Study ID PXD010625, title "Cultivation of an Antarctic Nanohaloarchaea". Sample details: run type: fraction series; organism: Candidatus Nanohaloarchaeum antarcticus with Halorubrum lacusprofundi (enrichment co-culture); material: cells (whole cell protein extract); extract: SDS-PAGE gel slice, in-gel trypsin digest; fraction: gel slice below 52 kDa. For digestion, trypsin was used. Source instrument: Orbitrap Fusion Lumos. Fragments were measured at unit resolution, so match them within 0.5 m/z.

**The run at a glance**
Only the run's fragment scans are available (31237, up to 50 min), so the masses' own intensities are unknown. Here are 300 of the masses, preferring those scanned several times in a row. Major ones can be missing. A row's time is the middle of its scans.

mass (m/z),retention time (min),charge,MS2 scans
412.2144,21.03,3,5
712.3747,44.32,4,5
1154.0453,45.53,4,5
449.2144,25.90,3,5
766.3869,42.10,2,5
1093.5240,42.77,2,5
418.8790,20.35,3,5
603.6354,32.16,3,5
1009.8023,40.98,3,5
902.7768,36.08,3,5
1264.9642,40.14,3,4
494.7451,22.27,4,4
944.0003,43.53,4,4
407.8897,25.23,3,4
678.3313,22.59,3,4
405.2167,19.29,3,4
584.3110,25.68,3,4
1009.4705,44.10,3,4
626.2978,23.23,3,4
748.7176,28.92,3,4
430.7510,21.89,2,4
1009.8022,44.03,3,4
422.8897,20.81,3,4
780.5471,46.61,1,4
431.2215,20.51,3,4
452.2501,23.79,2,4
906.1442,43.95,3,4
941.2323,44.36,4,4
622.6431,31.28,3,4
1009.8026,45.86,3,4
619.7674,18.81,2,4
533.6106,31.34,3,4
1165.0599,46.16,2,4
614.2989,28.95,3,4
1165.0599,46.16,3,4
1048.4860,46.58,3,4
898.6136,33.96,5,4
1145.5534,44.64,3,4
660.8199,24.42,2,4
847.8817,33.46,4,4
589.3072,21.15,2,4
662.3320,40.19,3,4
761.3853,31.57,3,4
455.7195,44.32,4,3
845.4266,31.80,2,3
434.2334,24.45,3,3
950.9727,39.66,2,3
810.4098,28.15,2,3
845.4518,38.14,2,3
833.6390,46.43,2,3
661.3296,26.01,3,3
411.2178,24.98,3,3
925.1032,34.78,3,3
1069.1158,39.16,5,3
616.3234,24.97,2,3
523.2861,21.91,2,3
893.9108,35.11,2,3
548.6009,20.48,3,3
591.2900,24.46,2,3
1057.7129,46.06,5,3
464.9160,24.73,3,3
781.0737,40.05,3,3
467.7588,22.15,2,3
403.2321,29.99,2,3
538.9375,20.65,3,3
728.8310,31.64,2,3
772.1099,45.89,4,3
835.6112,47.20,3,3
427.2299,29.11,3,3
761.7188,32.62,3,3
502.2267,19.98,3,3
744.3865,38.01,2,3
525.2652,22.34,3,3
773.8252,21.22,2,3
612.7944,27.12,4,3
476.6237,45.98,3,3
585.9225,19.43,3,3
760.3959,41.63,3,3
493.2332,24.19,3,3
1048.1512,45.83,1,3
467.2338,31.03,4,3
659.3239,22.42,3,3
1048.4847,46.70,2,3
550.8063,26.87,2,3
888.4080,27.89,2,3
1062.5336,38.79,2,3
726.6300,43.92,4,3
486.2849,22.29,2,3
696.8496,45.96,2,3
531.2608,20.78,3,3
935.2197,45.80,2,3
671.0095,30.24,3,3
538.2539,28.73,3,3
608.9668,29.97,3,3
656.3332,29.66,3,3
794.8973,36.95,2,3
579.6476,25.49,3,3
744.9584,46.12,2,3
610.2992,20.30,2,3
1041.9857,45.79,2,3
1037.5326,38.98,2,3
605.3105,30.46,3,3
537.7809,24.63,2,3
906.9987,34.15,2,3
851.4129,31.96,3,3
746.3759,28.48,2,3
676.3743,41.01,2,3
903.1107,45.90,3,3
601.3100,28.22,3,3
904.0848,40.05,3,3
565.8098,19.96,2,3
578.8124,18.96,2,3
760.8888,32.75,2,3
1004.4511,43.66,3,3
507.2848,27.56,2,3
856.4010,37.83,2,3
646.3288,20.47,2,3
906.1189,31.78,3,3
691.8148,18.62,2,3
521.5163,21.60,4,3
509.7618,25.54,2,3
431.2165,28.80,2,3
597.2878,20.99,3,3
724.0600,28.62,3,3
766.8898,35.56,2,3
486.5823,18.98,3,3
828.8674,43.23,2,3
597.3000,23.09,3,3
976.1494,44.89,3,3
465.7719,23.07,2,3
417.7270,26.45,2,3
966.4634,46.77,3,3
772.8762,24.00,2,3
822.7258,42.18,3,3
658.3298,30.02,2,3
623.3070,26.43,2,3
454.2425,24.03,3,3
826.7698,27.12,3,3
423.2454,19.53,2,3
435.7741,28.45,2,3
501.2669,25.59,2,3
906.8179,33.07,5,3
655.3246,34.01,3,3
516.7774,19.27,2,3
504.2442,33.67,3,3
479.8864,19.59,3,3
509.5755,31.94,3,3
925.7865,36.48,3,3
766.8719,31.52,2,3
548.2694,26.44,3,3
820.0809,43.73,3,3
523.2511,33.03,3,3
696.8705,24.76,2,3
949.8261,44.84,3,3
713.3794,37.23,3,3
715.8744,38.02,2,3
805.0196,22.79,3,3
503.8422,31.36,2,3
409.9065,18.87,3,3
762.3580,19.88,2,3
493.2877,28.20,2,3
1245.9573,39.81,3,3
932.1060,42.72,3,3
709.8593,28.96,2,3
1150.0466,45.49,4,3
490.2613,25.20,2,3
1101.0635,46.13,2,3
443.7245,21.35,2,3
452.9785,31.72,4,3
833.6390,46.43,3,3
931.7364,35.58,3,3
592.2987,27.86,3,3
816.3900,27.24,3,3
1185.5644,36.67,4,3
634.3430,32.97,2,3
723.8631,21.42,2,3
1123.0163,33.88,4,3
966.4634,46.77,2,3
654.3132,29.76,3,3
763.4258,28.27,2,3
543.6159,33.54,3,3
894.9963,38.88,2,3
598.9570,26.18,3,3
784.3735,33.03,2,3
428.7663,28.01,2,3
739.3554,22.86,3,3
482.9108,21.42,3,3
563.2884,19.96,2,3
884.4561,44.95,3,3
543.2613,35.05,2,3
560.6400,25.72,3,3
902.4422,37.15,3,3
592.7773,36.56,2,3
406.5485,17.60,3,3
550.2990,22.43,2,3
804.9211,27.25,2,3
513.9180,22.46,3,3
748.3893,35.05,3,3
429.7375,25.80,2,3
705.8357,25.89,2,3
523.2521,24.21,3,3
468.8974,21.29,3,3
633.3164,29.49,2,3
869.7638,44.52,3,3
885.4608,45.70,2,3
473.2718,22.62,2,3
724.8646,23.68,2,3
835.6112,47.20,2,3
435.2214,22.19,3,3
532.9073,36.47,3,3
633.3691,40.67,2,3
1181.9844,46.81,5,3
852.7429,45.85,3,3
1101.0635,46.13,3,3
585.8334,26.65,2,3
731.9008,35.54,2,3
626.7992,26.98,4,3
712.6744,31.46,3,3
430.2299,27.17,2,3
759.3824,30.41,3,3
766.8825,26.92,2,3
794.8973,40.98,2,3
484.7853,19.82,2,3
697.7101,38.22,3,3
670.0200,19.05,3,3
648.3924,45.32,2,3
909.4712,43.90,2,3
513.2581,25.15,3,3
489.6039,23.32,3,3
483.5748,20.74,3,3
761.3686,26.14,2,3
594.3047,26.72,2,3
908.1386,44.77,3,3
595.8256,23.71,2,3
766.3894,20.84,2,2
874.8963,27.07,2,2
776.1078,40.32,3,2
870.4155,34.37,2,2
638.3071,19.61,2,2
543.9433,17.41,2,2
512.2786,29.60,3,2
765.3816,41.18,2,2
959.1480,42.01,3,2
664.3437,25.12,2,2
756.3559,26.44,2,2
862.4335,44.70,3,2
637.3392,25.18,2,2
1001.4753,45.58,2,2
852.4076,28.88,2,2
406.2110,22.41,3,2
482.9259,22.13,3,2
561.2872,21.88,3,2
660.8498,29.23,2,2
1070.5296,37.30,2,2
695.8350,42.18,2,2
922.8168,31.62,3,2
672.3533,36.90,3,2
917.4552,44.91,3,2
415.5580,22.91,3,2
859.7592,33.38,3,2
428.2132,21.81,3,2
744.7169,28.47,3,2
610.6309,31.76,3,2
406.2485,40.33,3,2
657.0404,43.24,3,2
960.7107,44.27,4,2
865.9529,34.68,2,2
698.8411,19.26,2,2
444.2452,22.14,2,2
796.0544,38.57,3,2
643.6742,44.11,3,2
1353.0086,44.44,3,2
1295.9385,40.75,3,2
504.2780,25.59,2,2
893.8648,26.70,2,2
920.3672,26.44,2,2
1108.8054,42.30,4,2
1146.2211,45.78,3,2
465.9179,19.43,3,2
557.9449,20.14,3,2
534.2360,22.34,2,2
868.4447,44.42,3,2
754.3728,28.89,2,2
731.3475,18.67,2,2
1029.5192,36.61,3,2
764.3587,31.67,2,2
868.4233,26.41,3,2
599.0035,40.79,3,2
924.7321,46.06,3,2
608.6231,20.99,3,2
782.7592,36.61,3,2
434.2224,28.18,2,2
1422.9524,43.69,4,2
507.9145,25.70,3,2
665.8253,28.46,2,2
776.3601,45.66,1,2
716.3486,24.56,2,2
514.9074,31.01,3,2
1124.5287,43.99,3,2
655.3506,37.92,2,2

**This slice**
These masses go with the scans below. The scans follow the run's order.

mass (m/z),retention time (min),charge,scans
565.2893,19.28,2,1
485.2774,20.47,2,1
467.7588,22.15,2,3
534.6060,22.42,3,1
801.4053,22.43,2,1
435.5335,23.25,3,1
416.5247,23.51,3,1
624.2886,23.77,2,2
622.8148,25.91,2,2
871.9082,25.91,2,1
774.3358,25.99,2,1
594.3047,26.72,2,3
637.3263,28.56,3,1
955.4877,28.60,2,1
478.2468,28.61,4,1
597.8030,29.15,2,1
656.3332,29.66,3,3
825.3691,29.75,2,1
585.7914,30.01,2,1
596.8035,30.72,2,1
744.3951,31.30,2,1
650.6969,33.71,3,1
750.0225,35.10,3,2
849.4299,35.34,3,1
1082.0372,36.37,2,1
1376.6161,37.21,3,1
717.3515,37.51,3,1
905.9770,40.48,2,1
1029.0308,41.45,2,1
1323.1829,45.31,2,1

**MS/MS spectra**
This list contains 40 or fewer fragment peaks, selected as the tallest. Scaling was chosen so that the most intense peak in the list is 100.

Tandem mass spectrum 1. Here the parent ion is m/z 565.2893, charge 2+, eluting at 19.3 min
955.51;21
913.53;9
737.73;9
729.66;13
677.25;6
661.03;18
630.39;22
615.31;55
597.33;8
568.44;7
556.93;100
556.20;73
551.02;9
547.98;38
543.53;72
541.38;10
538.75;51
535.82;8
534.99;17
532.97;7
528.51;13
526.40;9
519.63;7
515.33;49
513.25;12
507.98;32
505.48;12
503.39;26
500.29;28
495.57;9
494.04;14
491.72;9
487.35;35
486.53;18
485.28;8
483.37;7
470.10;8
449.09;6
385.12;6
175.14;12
Call: DRIDDPSRR
Certainty: leaning, 80%
Also possible: none
Annotation: 175.14 y1, 385.12 b3, 483.37 b4-NH3, 500.29 b4, 507.98 y8²⁺, 515.33 y4, 556.20 precursor-H2O²⁺, 597.33 b5-H2O, 615.31 b5, 630.39 y5, 955.51 b8

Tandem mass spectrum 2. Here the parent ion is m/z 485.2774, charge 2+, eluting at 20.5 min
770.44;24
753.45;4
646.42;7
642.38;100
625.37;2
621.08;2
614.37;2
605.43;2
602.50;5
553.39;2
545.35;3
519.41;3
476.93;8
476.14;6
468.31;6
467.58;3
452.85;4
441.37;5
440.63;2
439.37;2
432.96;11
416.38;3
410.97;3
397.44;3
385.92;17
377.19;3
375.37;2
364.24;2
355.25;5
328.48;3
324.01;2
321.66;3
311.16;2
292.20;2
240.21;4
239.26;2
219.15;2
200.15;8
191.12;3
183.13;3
Call: AQKPELAGR
Certainty: confident, 99%
Also possible: none
Annotation: 183.13 b2-NH3, 200.15 b2, 311.16 b3-NH3, 385.92 y7²⁺, 416.38 y4, 545.35 y5, 625.37 y6-NH3, 642.38 y6, 753.45 y7-NH3, 770.44 y7

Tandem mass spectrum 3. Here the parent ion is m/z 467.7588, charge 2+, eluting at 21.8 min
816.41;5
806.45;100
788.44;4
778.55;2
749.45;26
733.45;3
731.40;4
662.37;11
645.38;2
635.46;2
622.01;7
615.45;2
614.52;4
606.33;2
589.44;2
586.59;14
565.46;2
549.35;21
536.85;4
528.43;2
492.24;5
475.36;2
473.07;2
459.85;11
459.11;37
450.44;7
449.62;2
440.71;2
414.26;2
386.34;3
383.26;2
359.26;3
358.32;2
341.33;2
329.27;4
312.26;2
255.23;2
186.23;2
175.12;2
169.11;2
Call: KGSLGYGPR
Certainty: confident, 99%
Also possible: none
Annotation: 169.11 b2-NH3, 175.12 y1, 186.23 b2, 312.26 y3-NH3, 329.27 y3, 386.34 b4, 459.11 precursor-H2O²⁺, 492.24 y4, 549.35 y5, 606.33 b6, 662.37 y6, 731.40 y7-H2O, 749.45 y7, 788.44 y8-H2O, 806.45 y8

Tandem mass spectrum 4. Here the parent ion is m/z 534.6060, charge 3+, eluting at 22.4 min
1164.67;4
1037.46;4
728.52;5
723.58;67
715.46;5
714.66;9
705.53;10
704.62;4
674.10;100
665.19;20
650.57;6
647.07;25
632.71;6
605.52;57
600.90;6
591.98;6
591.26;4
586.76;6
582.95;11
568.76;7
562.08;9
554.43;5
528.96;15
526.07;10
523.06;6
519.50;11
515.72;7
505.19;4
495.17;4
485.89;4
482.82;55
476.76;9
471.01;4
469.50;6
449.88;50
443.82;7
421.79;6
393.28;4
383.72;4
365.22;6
Call: no reliable match

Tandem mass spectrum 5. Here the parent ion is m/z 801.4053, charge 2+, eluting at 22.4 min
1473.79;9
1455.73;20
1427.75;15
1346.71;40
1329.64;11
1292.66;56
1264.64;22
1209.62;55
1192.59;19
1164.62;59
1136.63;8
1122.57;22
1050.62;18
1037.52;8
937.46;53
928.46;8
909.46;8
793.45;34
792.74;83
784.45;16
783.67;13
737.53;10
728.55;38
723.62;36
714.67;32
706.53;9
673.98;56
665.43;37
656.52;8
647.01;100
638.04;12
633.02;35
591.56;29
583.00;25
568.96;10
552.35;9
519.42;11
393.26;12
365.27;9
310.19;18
Call: not identified

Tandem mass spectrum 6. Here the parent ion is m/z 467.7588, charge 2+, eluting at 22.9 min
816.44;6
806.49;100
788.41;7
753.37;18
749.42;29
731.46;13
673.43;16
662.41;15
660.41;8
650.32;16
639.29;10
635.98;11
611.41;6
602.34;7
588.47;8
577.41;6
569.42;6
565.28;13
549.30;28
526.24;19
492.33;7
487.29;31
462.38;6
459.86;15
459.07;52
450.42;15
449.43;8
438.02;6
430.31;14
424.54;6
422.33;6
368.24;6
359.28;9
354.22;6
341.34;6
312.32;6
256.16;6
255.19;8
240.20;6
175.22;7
Same precursor as scan 3. Recurring here: that scan's y1, y4, y5, y6, y7 and y8.
Call: KGSLGYGPR
Certainty: confident, 99%
Also possible: none
Annotation: 175.22 y1, 312.32 y3-NH3, 368.24 b4-H2O, 459.07 precursor-H2O²⁺, 492.33 y4, 549.30 y5, 588.47 b6-H2O, 662.41 y6, 731.46 y7-H2O, 749.42 y7, 788.41 y8-H2O, 806.49 y8

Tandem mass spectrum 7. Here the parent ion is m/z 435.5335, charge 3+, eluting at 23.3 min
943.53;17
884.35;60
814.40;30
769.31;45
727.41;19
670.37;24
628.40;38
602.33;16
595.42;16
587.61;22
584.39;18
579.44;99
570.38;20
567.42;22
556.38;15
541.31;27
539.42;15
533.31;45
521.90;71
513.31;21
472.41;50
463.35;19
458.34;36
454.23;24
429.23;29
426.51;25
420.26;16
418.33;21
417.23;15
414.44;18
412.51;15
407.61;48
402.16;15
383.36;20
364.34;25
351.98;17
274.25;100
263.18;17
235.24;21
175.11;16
Call: FDVESH(+57.02)GSDVR
Certainty: leaning, 65%
Also possible: FDVESHGSD(+57.02)VR, doubtful, 10%
Annotation, assuming the first: 175.11 y1, 235.24 a2, 263.18 b2, 274.25 y2, 364.34 y6²⁺, 407.61 y7²⁺, 463.35 y8-H2O²⁺ or a4, 472.41 y8²⁺, 521.90 y9²⁺, 533.31 y5, 570.38 y10-H2O²⁺, 579.44 y10²⁺, 727.41 y6, 814.40 y7, 943.53 y8

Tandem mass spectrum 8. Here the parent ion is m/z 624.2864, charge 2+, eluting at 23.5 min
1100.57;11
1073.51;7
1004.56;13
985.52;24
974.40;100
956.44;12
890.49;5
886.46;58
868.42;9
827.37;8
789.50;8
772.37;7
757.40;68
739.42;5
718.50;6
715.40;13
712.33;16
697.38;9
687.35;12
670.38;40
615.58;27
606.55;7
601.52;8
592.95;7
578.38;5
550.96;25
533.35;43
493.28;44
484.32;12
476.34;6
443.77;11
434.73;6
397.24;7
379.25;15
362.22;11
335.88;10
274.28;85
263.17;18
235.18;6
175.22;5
Call: FDVESHGSDVR
Certainty: confident, 99%
Also possible: none
Annotation: 175.22 y1, 235.18 a2, 263.17 b2, 274.28 y2, 335.88 y6²⁺, 362.22 b3, 379.25 y7²⁺, 434.73 y8-H2O²⁺, 443.77 y8²⁺, 476.34 y4, 484.32 y9-H2O²⁺, 493.28 y9²⁺, 533.35 y5, 550.96 y10²⁺, 578.38 b5, 615.58 precursor-H2O²⁺, 670.38 y6, 687.35 a6, 697.38 b6-H2O, 715.40 b6, 739.42 y7-H2O, 757.40 y7, 772.37 b7, 868.42 y8-H2O, 886.46 y8, 956.44 b9-H2O, 974.40 b9, 985.52 y9, 1073.51 b10, 1100.57 y10

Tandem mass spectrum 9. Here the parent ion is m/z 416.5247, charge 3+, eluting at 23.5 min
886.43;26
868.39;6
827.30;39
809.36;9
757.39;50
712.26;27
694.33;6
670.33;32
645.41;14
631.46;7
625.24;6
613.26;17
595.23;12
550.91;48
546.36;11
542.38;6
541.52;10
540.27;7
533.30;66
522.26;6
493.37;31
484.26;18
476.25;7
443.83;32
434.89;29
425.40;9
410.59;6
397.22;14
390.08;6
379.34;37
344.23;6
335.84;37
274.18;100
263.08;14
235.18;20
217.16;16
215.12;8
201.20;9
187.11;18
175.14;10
The same neutral mass as scan 8, in a different charge state and at about the same time. The peaks in common include that scan's y6, y6²⁺, y7, y7²⁺, y8, y8²⁺, y9²⁺ and y10²⁺.
Call: FDVESHGSDVR
Certainty: confident, 99%
Also possible: none
Annotation: 175.14 y1, 235.18 a2, 263.08 b2, 274.18 y2, 335.84 y6²⁺, 344.23 b3-H2O, 379.34 y7²⁺, 410.59 precursor-H2O³⁺, 434.89 y8-H2O²⁺, 443.83 y8²⁺, 476.25 y4, 484.26 y9-H2O²⁺, 493.37 y9²⁺, 533.30 y5, 550.91 y10²⁺, 670.33 y6, 757.39 y7, 868.39 y8-H2O, 886.43 y8

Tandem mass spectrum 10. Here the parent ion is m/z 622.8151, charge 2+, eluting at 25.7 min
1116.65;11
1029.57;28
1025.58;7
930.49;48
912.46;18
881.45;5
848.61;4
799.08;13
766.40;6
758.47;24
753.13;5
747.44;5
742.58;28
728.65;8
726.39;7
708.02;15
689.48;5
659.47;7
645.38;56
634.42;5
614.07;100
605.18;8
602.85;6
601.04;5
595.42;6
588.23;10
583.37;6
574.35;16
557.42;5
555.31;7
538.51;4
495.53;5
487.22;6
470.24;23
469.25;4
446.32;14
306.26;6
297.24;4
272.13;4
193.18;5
Call: QSVD(+57.02)IAQGVDR
Certainty: fairly confident, 90%
Also possible: none
Annotation: 272.13 y2-H2O, 297.24 b3-H2O, 446.32 y4, 469.25 b4-H2O, 470.24 b4-NH3, 487.22 b4, 557.42 y5-NH3, 574.35 y5, 583.37 b5-NH3, 614.07 precursor-H2O²⁺, 645.38 y6, 758.47 y7, 912.46 y8-H2O, 930.49 y8, 1029.57 y9, 1116.65 y10

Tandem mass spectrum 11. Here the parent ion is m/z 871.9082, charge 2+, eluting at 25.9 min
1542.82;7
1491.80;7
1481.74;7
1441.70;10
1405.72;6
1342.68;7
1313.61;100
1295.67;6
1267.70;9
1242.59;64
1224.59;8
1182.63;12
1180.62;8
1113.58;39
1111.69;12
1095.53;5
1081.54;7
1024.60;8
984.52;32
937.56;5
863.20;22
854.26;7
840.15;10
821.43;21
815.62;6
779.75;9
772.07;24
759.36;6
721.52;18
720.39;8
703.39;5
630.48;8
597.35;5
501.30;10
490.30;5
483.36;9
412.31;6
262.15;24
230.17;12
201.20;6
Call: AETKAEEYTTELDSR
Certainty: confident, 99%
Also possible: none
Annotation: 201.20 b2, 262.15 y2, 412.31 b4-H2O, 483.36 b5-H2O, 490.30 y4, 501.30 b5, 630.48 b6, 703.39 y6-NH3, 720.39 y6, 721.52 y12²⁺, 759.36 b7, 772.07 y13²⁺, 821.43 y7, 863.20 precursor-H2O²⁺, 984.52 y8, 1095.53 y9-H2O, 1113.58 y9, 1224.59 y10-H2O, 1242.59 y10, 1295.67 y11-H2O, 1313.61 y11, 1441.70 y12, 1481.74 b13, 1542.82 y13

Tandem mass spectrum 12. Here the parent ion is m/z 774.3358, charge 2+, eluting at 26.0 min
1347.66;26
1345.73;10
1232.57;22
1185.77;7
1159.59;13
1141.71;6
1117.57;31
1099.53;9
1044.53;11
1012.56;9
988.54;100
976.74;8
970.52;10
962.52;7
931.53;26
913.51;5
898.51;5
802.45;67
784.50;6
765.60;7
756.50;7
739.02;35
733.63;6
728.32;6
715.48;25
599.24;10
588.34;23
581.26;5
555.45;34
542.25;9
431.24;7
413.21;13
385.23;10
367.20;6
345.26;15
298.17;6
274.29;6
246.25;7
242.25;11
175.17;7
Call: EADDEGESC(+57.02)PIAVR
Certainty: confident, 99%
Also possible: none
Annotation: 175.17 y1, 274.29 y2, 298.17 b3-H2O, 345.26 y3, 413.21 b4-H2O, 431.24 b4, 542.25 b5-H2O, 555.45 y5, 599.24 b6-H2O, 715.48 y6, 728.32 b7-H2O, 765.60 precursor-H2O²⁺, 784.50 y7-H2O, 802.45 y7, 913.51 y8-H2O, 931.53 y8, 970.52 y9-H2O, 988.54 y9, 1099.53 y10-H2O, 1117.57 y10, 1232.57 y11, 1347.66 y12

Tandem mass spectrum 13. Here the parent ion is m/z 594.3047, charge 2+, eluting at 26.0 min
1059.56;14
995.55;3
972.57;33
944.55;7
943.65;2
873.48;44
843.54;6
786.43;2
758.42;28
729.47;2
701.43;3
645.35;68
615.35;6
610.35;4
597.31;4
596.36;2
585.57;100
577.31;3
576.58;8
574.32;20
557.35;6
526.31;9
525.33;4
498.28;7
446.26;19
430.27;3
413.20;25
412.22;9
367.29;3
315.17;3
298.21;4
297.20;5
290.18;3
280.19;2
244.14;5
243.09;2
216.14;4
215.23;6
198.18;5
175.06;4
Relative to scan 10, the neutral mass is about 57.02 Da lighter. The peaks in common include scan 10's y4, y5, y6 and y7. Moved by the same mass: that scan's b4 to 430.27, y8 to 873.48, y9 to 972.57, y10 to 1059.56.
Call: QSVDIAQGVDR
Certainty: confident, 99%
Also possible: none
Annotation: 175.06 y1, 198.18 b2-H2O, 216.14 b2, 290.18 y2, 297.20 b3-H2O, 315.17 b3, 412.22 b4-H2O, 413.20 b4-NH3, 430.27 b4, 446.26 y4, 525.33 b5-H2O, 526.31 b5-NH3, 557.35 y5-NH3, 574.32 y5, 585.57 precursor-H2O²⁺, 596.36 b6-H2O, 597.31 b6-NH3, 645.35 y6, 758.42 y7, 873.48 y8, 972.57 y9, 995.55 b10-H2O, 1059.56 y10

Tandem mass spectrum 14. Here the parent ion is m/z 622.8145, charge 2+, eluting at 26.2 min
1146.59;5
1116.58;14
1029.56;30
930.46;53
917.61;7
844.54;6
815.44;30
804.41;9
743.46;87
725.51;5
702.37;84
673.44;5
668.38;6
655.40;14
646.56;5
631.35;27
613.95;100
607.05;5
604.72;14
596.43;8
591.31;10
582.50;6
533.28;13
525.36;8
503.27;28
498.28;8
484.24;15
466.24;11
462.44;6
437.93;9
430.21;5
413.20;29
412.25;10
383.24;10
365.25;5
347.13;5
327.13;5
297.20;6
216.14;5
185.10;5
Same precursor as scan 10 and at about the same time. A modification may sit on another residue here, which would move the fragments between the two sites. Shared peaks include scan 10's y8, y9 and y10.
Call: QSVDIAQGVD(+57.02)R
Certainty: leaning, 75%
Also possible: none
Annotation: 216.14 b2, 297.20 b3-H2O, 347.13 y2, 412.25 b4-H2O, 413.20 b4-NH3, 430.21 b4, 466.24 y8²⁺, 503.27 y4, 525.36 b5-H2O, 596.43 b6-H2O, 613.95 precursor-H2O²⁺, 631.35 y5, 702.37 y6, 725.51 b7-NH3, 815.44 y7, 930.46 y8, 1029.56 y9, 1116.58 y10

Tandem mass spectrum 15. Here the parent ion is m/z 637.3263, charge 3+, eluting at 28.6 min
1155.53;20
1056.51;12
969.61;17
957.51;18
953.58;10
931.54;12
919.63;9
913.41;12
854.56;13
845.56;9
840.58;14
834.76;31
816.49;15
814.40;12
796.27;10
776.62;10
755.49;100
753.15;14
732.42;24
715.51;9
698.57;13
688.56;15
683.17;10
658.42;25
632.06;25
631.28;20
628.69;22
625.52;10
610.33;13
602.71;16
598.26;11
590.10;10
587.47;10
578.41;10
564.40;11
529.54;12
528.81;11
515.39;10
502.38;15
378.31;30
Call: NKYEYDKDVPGVVLDR
Certainty: confident, 99%
Also possible: none
Annotation: 378.31 a3 or y7²⁺, 502.38 y4, 528.81 b8²⁺, 578.41 b9²⁺, 658.42 y6, 688.56 y12²⁺, 753.15 y13²⁺, 755.49 y7, 834.76 y14²⁺, 854.56 y8, 969.61 y9, 1056.51 b8, 1155.53 b9

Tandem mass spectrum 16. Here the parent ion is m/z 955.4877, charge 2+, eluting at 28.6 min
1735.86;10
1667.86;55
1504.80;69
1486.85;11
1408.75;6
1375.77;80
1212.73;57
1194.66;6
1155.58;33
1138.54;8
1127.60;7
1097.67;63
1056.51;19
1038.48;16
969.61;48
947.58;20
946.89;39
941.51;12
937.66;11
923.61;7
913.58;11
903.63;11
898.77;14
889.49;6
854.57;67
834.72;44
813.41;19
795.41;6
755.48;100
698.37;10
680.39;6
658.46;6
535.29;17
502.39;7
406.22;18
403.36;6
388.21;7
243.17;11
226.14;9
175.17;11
The same neutral mass as scan 15, at another charge and at about the same time. Recurring here: that scan's b8, b9, y4, y6, y7, y8, y9 and y14²⁺.
Call: NKYEYDKDVPGVVLDR
Certainty: confident, 99%
Also possible: none
Annotation: 175.17 y1, 226.14 b2-NH3, 243.17 b2, 388.21 b3-H2O, 403.36 y3, 406.22 b3, 502.39 y4, 535.29 b4, 658.46 y6, 680.39 b5-H2O, 698.37 b5, 755.48 y7, 795.41 b6-H2O, 813.41 b6, 834.72 y14²⁺, 854.57 y8, 889.49 y15-H2O²⁺, 898.77 y15²⁺, 913.58 a7, 923.61 b7-H2O, 941.51 b7, 946.89 precursor-H2O²⁺, 969.61 y9, 1038.48 b8-H2O, 1056.51 b8, 1097.67 y10, 1127.60 a9, 1138.54 b9-NH3, 1155.58 b9, 1194.66 y11-H2O, 1212.73 y11, 1375.77 y12, 1408.75 b12, 1486.85 y13-H2O, 1504.80 y13, 1667.86 y14, 1735.86 b15

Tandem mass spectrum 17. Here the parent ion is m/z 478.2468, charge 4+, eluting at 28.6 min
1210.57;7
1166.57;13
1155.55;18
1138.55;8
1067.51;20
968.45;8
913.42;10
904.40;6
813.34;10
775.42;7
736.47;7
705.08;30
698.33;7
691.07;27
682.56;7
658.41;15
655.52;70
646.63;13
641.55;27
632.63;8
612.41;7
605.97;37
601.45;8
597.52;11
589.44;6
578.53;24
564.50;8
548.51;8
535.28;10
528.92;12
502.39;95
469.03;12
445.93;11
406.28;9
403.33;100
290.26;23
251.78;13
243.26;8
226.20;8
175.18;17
The same neutral mass as scan 15, at another charge and at about the same time. Recurring here: that scan's b8²⁺, b9, b9²⁺, y4 and y6.
Call: NKYEYDKDVPGVVLDR
Certainty: confident, 99%
Also possible: none
Annotation: 175.18 y1, 226.20 b2-NH3, 243.26 b2, 251.78 y4²⁺, 290.26 y2, 403.33 y3, 406.28 b3, 502.39 y4, 528.92 b8²⁺, 535.28 b4, 578.53 b9²⁺, 601.45 y5, 646.63 b11-H2O²⁺, 655.52 b11²⁺, 658.41 y6, 698.33 b5, 705.08 b12²⁺, 813.34 b6, 913.42 a7, 1138.55 b9-NH3, 1155.55 b9

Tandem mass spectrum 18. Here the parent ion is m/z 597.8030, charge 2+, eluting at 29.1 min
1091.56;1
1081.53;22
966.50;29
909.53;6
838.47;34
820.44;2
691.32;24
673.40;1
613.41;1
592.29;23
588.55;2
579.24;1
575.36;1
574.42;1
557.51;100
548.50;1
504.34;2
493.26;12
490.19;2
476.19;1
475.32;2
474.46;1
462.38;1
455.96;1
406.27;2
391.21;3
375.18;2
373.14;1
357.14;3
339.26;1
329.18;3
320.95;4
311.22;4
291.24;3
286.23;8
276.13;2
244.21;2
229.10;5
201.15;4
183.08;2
Call: LDGAFVVSDSGK
Certainty: confident, 99%
Also possible: none
Annotation: 201.15 a2, 229.10 b2, 286.23 b3, 291.24 y3, 329.18 a4, 357.14 b4, 406.27 y4, 493.26 y5, 592.29 y6, 673.40 y7-H2O, 691.32 y7, 838.47 y8, 909.53 y9, 966.50 y10, 1081.53 y11

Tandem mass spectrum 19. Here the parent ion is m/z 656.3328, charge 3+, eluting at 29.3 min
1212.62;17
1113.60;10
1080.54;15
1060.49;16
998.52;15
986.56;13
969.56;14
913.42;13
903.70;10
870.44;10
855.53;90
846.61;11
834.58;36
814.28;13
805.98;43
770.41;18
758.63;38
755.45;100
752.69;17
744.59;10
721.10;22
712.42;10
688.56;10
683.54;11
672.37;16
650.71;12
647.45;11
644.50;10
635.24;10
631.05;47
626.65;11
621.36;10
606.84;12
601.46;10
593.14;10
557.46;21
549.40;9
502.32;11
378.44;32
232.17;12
Relative to scan 16, this peptide measures about 57.02 Da heavier. Recurring here: that scan's y4, y7, y9 and y14²⁺. Shifted by that mass: scan 16's b6 to 870.44, b7 to 998.52, b8 to 1113.60.
Call: (+57.02)-NKYEYDKDVPGVVLDR
Certainty: tentative, 55%
Also possible: NK(+57.02)YEYDKDVPGVVLDR, doubtful, 15%
Annotation, assuming the first: 232.17 b3²⁺, 378.44 b5²⁺ or y7²⁺, 502.32 y4, 549.40 y10²⁺, 557.46 b8²⁺, 601.46 y5, 606.84 b9²⁺ or y11²⁺, 650.71 precursor-H2O³⁺, 688.56 y12²⁺, 755.45 y7, 834.58 y14²⁺, 870.44 b6, 969.56 y9, 998.52 b7, 1113.60 b8, 1212.62 b9 or y11

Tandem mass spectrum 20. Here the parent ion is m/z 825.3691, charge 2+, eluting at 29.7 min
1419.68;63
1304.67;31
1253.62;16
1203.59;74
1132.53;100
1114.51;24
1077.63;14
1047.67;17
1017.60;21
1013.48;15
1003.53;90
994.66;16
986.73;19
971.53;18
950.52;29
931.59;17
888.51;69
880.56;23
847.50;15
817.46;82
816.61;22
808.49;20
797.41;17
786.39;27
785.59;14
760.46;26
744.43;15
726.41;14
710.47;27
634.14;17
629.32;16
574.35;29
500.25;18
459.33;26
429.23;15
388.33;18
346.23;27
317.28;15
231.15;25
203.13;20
Call: TEDTAEDAGWDAAGIK
Certainty: confident, 99%
Also possible: none
Annotation: 203.13 a2, 231.15 b2, 317.28 y3, 346.23 b3, 388.33 y4, 429.23 b4-H2O, 459.33 y5, 500.25 b5-H2O, 574.35 y6, 629.32 b6-H2O, 710.47 y14²⁺, 744.43 b7-H2O, 760.46 y7, 816.61 precursor-H2O²⁺, 817.46 y8, 888.51 y9, 1003.53 y10, 1114.51 y11-H2O, 1132.53 y11, 1203.59 y12, 1304.67 y13, 1419.68 y14

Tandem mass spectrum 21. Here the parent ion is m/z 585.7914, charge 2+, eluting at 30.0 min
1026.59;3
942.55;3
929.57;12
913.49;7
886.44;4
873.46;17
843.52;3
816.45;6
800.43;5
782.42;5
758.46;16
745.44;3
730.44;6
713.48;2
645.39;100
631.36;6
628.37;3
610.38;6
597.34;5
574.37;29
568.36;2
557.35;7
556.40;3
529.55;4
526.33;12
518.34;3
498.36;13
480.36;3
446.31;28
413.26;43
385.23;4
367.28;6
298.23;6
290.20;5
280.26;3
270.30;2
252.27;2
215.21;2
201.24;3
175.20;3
Compared with scan 13, this peptide measures about 17.03 Da lighter. Recurring here: that scan's y1, y2, y4, y5, y6, y7 and y8. Moved by the same mass: that scan's b3 to 298.23, b4 to 413.26.
Call: (-17.03)-QSVDIAQGVDR
Certainty: confident, 99%
Also possible: none
Annotation: 175.20 y1, 270.30 a3, 280.26 b3-H2O, 290.20 y2, 298.23 b3, 385.23 a4, 413.26 b4, 446.31 y4, 498.36 a5, 526.33 b5, 556.40 y5-H2O, 557.35 y5-NH3, 574.37 y5, 597.34 b6, 628.37 y6-NH3, 645.39 y6, 758.46 y7, 782.42 b8, 873.46 y8

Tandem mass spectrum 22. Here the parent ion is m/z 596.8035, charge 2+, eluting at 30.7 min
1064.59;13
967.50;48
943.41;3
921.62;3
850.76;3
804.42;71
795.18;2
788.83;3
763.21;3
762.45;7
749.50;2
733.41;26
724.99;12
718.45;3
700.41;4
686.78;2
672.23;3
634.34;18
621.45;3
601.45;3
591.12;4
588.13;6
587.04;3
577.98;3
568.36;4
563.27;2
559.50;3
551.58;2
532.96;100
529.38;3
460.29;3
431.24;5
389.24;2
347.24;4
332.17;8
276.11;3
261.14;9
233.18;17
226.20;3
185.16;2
Call: GAPYAVTWAEK
Certainty: confident, 99%
Also possible: none
Annotation: 226.20 b3, 276.11 y2, 347.24 y3, 389.24 b4, 460.29 b5, 532.96 y9²⁺, 568.36 y10²⁺, 634.34 y5, 733.41 y6, 804.42 y7, 967.50 y8, 1064.59 y9

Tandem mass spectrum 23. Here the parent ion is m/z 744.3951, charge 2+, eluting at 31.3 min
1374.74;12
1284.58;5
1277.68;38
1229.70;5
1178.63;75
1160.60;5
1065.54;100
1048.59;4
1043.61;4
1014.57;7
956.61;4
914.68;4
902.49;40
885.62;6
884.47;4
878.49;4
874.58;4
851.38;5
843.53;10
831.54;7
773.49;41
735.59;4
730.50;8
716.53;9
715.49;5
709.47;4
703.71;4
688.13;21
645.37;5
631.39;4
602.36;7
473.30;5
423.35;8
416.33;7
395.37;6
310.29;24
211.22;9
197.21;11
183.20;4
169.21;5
Call: IPVIYEGANDIQR
Certainty: confident, 99%
Also possible: none
Annotation: 183.20 a2, 211.22 b2, 310.29 b3, 395.37 a4, 416.33 y3, 423.35 b4, 645.37 y5, 688.13 y12²⁺, 715.49 b6, 716.53 y6, 735.59 precursor-H2O²⁺, 773.49 y7, 843.53 b8, 884.47 y8-H2O, 902.49 y8, 1048.59 y9-NH3, 1065.54 y9, 1160.60 y10-H2O, 1178.63 y10, 1277.68 y11, 1374.74 y12

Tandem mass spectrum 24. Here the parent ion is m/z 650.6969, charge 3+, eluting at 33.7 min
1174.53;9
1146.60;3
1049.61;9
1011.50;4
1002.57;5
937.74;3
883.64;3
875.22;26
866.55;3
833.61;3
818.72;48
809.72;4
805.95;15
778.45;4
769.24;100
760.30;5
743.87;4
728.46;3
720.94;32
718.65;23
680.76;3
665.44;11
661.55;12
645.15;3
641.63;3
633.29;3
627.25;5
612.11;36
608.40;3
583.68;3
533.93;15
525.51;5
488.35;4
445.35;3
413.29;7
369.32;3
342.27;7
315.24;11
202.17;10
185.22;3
Call: SNLVTNVGVPPIRDLAER
Certainty: confident, 99%
Also possible: none
Annotation: 185.22 b2-NH3, 202.17 b2, 315.24 b3, 488.35 y4, 533.93 y9²⁺, 612.11 y11²⁺, 661.55 y12²⁺, 665.44 b13-H2O²⁺, 718.65 y13²⁺, 728.46 b7, 769.24 y14²⁺, 818.72 y15²⁺, 875.22 y16²⁺, 1049.61 y9-NH3

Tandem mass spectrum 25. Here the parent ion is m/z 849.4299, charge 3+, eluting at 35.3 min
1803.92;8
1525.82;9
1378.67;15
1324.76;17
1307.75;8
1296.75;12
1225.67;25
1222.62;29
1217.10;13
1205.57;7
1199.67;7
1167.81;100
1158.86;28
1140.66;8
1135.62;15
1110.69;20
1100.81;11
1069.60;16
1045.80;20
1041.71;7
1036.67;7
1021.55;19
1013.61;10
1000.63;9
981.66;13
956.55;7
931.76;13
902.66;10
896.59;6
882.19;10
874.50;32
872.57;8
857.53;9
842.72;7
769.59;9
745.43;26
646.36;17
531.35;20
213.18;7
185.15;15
Call: LVDEEVVREVGVSNFEVDQLDR
Certainty: confident, 99%
Also possible: none
Annotation: 185.15 a2, 213.18 b2, 531.35 y4, 646.36 y5, 745.43 y6, 857.53 y7-NH3, 874.50 y7, 882.19 y15²⁺, 931.76 y16²⁺, 1021.55 y8, 1036.67 y18-H2O²⁺, 1041.71 a9, 1045.80 y18²⁺, 1069.60 b9, 1135.62 y9, 1140.66 a10, 1167.81 y20²⁺, 1205.57 y10-NH3, 1217.10 y21²⁺, 1222.62 y10, 1225.67 b11, 1296.75 a12, 1307.75 b12-NH3, 1324.76 b12, 1378.67 y12, 1525.82 b14

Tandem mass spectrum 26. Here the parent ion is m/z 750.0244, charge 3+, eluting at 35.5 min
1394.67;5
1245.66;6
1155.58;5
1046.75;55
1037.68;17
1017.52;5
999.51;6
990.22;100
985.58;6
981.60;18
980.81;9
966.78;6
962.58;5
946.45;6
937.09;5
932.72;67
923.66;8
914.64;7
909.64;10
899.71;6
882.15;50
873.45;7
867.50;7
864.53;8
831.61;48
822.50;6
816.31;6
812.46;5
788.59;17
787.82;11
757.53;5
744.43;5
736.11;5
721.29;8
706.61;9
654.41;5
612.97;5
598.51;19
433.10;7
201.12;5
Call: GVLDTTSYTDESDRSWLFR
Certainty: confident, 98%
Also possible: none
Annotation: 598.51 y9²⁺, 706.61 y11²⁺, 787.82 y12²⁺, 822.50 y13-H2O²⁺, 831.61 y13²⁺, 864.53 y6, 882.15 y14²⁺, 923.66 y15-H2O²⁺, 932.72 y15²⁺, 962.58 y7-NH3, 980.81 y16-H2O²⁺, 990.22 y16²⁺, 1037.68 b18²⁺ or y17-H2O²⁺, 1046.75 y17²⁺, 1394.67 y11-NH3

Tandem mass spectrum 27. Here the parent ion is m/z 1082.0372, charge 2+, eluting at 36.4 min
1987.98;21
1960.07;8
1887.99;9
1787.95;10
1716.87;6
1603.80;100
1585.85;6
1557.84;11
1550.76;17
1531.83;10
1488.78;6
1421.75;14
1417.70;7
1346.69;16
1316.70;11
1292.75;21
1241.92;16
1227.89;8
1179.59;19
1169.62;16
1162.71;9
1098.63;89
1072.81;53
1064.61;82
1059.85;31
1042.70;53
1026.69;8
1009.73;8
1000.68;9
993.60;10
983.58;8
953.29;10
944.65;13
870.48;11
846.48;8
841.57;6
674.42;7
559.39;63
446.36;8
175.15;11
Call: GSLPTREELDAFTADLAAER as its M+1 isotope
Certainty: confident, 99%
Also possible: none
Annotation: 175.15 y1, 446.36 y4, 559.39 y5, 674.42 y6, 846.48 y8, 870.48 b8, 953.29 y17²⁺, 983.58 b9, 993.60 y9, 1000.68 y18-H2O²⁺, 1009.73 y18²⁺, 1064.61 y10, 1072.81 precursor-H2O²⁺, 1098.63 b10, 1169.62 b11, 1179.59 y11, 1292.75 y12, 1316.70 b12, 1417.70 b13, 1421.75 y13, 1488.78 b14, 1550.76 y14, 1585.85 b15-H2O, 1603.80 b15, 1716.87 b16, 1787.95 b17, 1887.99 y17-NH3, 1960.07 a19, 1987.98 b19

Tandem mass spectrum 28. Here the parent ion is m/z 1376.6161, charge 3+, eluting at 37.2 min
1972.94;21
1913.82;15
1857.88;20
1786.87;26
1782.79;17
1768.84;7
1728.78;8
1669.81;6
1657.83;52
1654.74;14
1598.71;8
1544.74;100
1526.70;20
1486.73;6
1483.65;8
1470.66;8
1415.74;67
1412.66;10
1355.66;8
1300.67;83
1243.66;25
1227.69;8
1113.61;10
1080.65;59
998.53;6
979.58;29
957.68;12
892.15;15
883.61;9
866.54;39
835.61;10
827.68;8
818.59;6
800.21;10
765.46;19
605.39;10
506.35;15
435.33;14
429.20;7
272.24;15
Call: IADGPSEDFVEHDNQQMLEDAEIEDGYTLTC(+57.02)VAYPR
Certainty: fairly confident, 90%
Also possible: none
Annotation: 272.24 y2, 435.33 y3, 506.35 y4, 605.39 y5, 765.46 y6, 866.54 y7, 892.15 b16²⁺, 957.68 b17²⁺, 979.58 y8, 1080.65 y9, 1243.66 y10, 1300.67 y11, 1412.66 b13, 1415.74 y12, 1526.70 b14, 1544.74 y13, 1598.71 y27²⁺, 1654.74 b15, 1657.83 y14, 1768.84 y15-H2O, 1782.79 b16, 1786.87 y15, 1857.88 y16, 1913.82 b17, 1972.94 y17

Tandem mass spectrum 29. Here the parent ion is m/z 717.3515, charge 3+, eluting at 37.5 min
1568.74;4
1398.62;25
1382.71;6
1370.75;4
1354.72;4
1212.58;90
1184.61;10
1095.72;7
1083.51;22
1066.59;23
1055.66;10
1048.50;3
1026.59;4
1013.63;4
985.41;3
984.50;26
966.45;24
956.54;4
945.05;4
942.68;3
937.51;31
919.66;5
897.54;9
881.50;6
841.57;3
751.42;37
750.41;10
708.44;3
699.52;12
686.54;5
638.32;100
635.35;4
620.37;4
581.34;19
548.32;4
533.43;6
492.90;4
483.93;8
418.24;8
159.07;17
Call: TVRYDDFSVEWLGYATAR as its M+1 isotope
Certainty: confident, 99%
Also possible: none
Annotation: 159.07 imm. W, 418.24 y4, 492.90 b8²⁺, 533.43 b9-H2O²⁺, 581.34 y5, 620.37 y6-H2O, 635.35 b5, 638.32 y6, 699.52 b11²⁺, 750.41 b6, 751.42 y7, 937.51 y8, 956.54 a8, 984.50 b8, 985.41 b8 M+1, 1048.50 y9-H2O, 1066.59 y9, 1083.51 b9, 1184.61 a10, 1212.58 b10, 1382.71 y12-NH3, 1398.62 b11, 1568.74 b13

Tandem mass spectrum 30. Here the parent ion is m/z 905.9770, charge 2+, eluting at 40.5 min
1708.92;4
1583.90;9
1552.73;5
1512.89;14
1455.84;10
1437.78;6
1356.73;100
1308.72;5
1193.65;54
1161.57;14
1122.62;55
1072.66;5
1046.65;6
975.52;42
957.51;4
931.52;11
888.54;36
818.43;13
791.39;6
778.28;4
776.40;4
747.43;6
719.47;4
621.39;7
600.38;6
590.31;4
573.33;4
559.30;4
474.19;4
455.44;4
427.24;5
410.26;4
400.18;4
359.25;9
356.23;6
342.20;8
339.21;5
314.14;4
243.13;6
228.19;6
Call: INAGVYAFSPAVFDAIR
Certainty: confident, 99%
Also possible: none
Annotation: 228.19 b2, 339.21 b4-NH3, 342.20 y3-NH3, 356.23 b4, 359.25 y3, 427.24 a5, 455.44 b5, 474.19 y4, 590.31 a6, 600.38 b6-H2O, 621.39 y5, 719.47 y13-H2O²⁺, 791.39 y7, 818.43 b8-H2O, 888.54 y8, 957.51 y9-H2O, 975.52 y9, 1122.62 y10, 1193.65 y11, 1356.73 y12, 1437.78 y13-H2O, 1455.84 y13, 1512.89 y14, 1583.90 y15

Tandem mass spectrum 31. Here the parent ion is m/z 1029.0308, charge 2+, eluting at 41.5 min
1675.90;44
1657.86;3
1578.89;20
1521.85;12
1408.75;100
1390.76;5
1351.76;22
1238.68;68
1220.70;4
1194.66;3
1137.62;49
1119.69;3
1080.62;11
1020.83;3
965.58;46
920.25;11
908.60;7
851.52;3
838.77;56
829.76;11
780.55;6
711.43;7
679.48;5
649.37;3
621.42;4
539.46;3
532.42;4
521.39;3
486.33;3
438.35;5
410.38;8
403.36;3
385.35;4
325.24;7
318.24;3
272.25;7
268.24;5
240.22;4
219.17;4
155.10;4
Call: FAYPGIGLTGDGGATFFLPR
Certainty: confident, 99%
Also possible: none
Annotation: 219.17 b2, 272.25 y2, 385.35 y3, 532.42 y4, 621.42 a6, 649.37 b6, 679.48 y5, 780.55 y6, 829.76 y17-H2O²⁺, 838.77 y17²⁺, 851.52 y7, 908.60 y8, 920.25 y18²⁺, 965.58 y9, 1080.62 y10, 1119.69 y11-H2O, 1137.62 y11, 1220.70 y12-H2O, 1238.68 y12, 1351.76 y13, 1390.76 y14-H2O, 1408.75 y14, 1521.85 y15, 1578.89 y16, 1657.86 y17-H2O, 1675.90 y17

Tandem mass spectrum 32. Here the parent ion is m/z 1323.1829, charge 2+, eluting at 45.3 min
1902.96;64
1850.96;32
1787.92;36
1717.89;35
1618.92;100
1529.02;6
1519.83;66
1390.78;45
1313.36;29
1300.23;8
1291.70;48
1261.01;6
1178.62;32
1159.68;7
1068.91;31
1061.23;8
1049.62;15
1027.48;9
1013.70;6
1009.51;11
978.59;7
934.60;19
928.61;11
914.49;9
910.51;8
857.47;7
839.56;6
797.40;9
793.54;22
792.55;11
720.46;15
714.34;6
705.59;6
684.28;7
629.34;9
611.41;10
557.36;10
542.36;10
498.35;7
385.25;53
Call: LLEADSIDAVVEVLEDTIYGDPLR
Certainty: confident, 99%
Also possible: none
Annotation: 385.25 y3, 542.36 b5, 557.36 y5, 611.41 b6-H2O, 629.34 b6, 714.34 a7, 720.46 y6, 839.56 b8-H2O, 857.47 b8, 910.51 b9-H2O, 928.61 b9, 934.60 y8, 1009.51 b10-H2O, 1027.48 b10, 1049.62 y9, 1178.62 y10, 1291.70 y11, 1390.78 y12, 1519.83 y13, 1618.92 y14, 1717.89 y15

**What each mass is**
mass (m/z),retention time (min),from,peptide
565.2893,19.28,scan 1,DRIDDPSRR (uncertain)
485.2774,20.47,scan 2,AQKPELAGR
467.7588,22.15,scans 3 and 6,KGSLGYGPR
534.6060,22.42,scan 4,unlabelled
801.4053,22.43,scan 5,unlabelled
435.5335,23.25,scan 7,FDVESH(+57.02)GSDVR (uncertain)
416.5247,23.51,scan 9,FDVESHGSDVR
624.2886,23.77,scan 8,FDVESHGSDVR
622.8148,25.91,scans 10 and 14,QSVD(+57.02)IAQGVDR
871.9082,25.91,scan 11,AETKAEEYTTELDSR
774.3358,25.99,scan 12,EADDEGESC(+57.02)PIAVR
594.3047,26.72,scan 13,QSVDIAQGVDR
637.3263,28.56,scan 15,NKYEYDKDVPGVVLDR
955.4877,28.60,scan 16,NKYEYDKDVPGVVLDR
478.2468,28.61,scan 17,NKYEYDKDVPGVVLDR
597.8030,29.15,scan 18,LDGAFVVSDSGK
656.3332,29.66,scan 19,(+57.02)-NKYEYDKDVPGVVLDR (uncertain)
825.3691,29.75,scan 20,TEDTAEDAGWDAAGIK
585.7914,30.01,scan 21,(-17.03)-QSVDIAQGVDR
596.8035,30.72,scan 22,GAPYAVTWAEK
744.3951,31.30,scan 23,IPVIYEGANDIQR
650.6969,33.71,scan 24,SNLVTNVGVPPIRDLAER
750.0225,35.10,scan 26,GVLDTTSYTDESDRSWLFR
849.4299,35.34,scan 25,LVDEEVVREVGVSNFEVDQLDR
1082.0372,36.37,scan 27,GSLPTREELDAFTADLAAER as its M+1 isotope
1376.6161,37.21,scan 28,IADGPSEDFVEHDNQQMLEDAEIEDGYTLTC(+57.02)VAYPR
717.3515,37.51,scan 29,TVRYDDFSVEWLGYATAR as its M+1 isotope
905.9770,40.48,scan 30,INAGVYAFSPAVFDAIR
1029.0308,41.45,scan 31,FAYPGIGLTGDGGATFFLPR
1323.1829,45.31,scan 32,LLEADSIDAVVEVLEDTIYGDPLR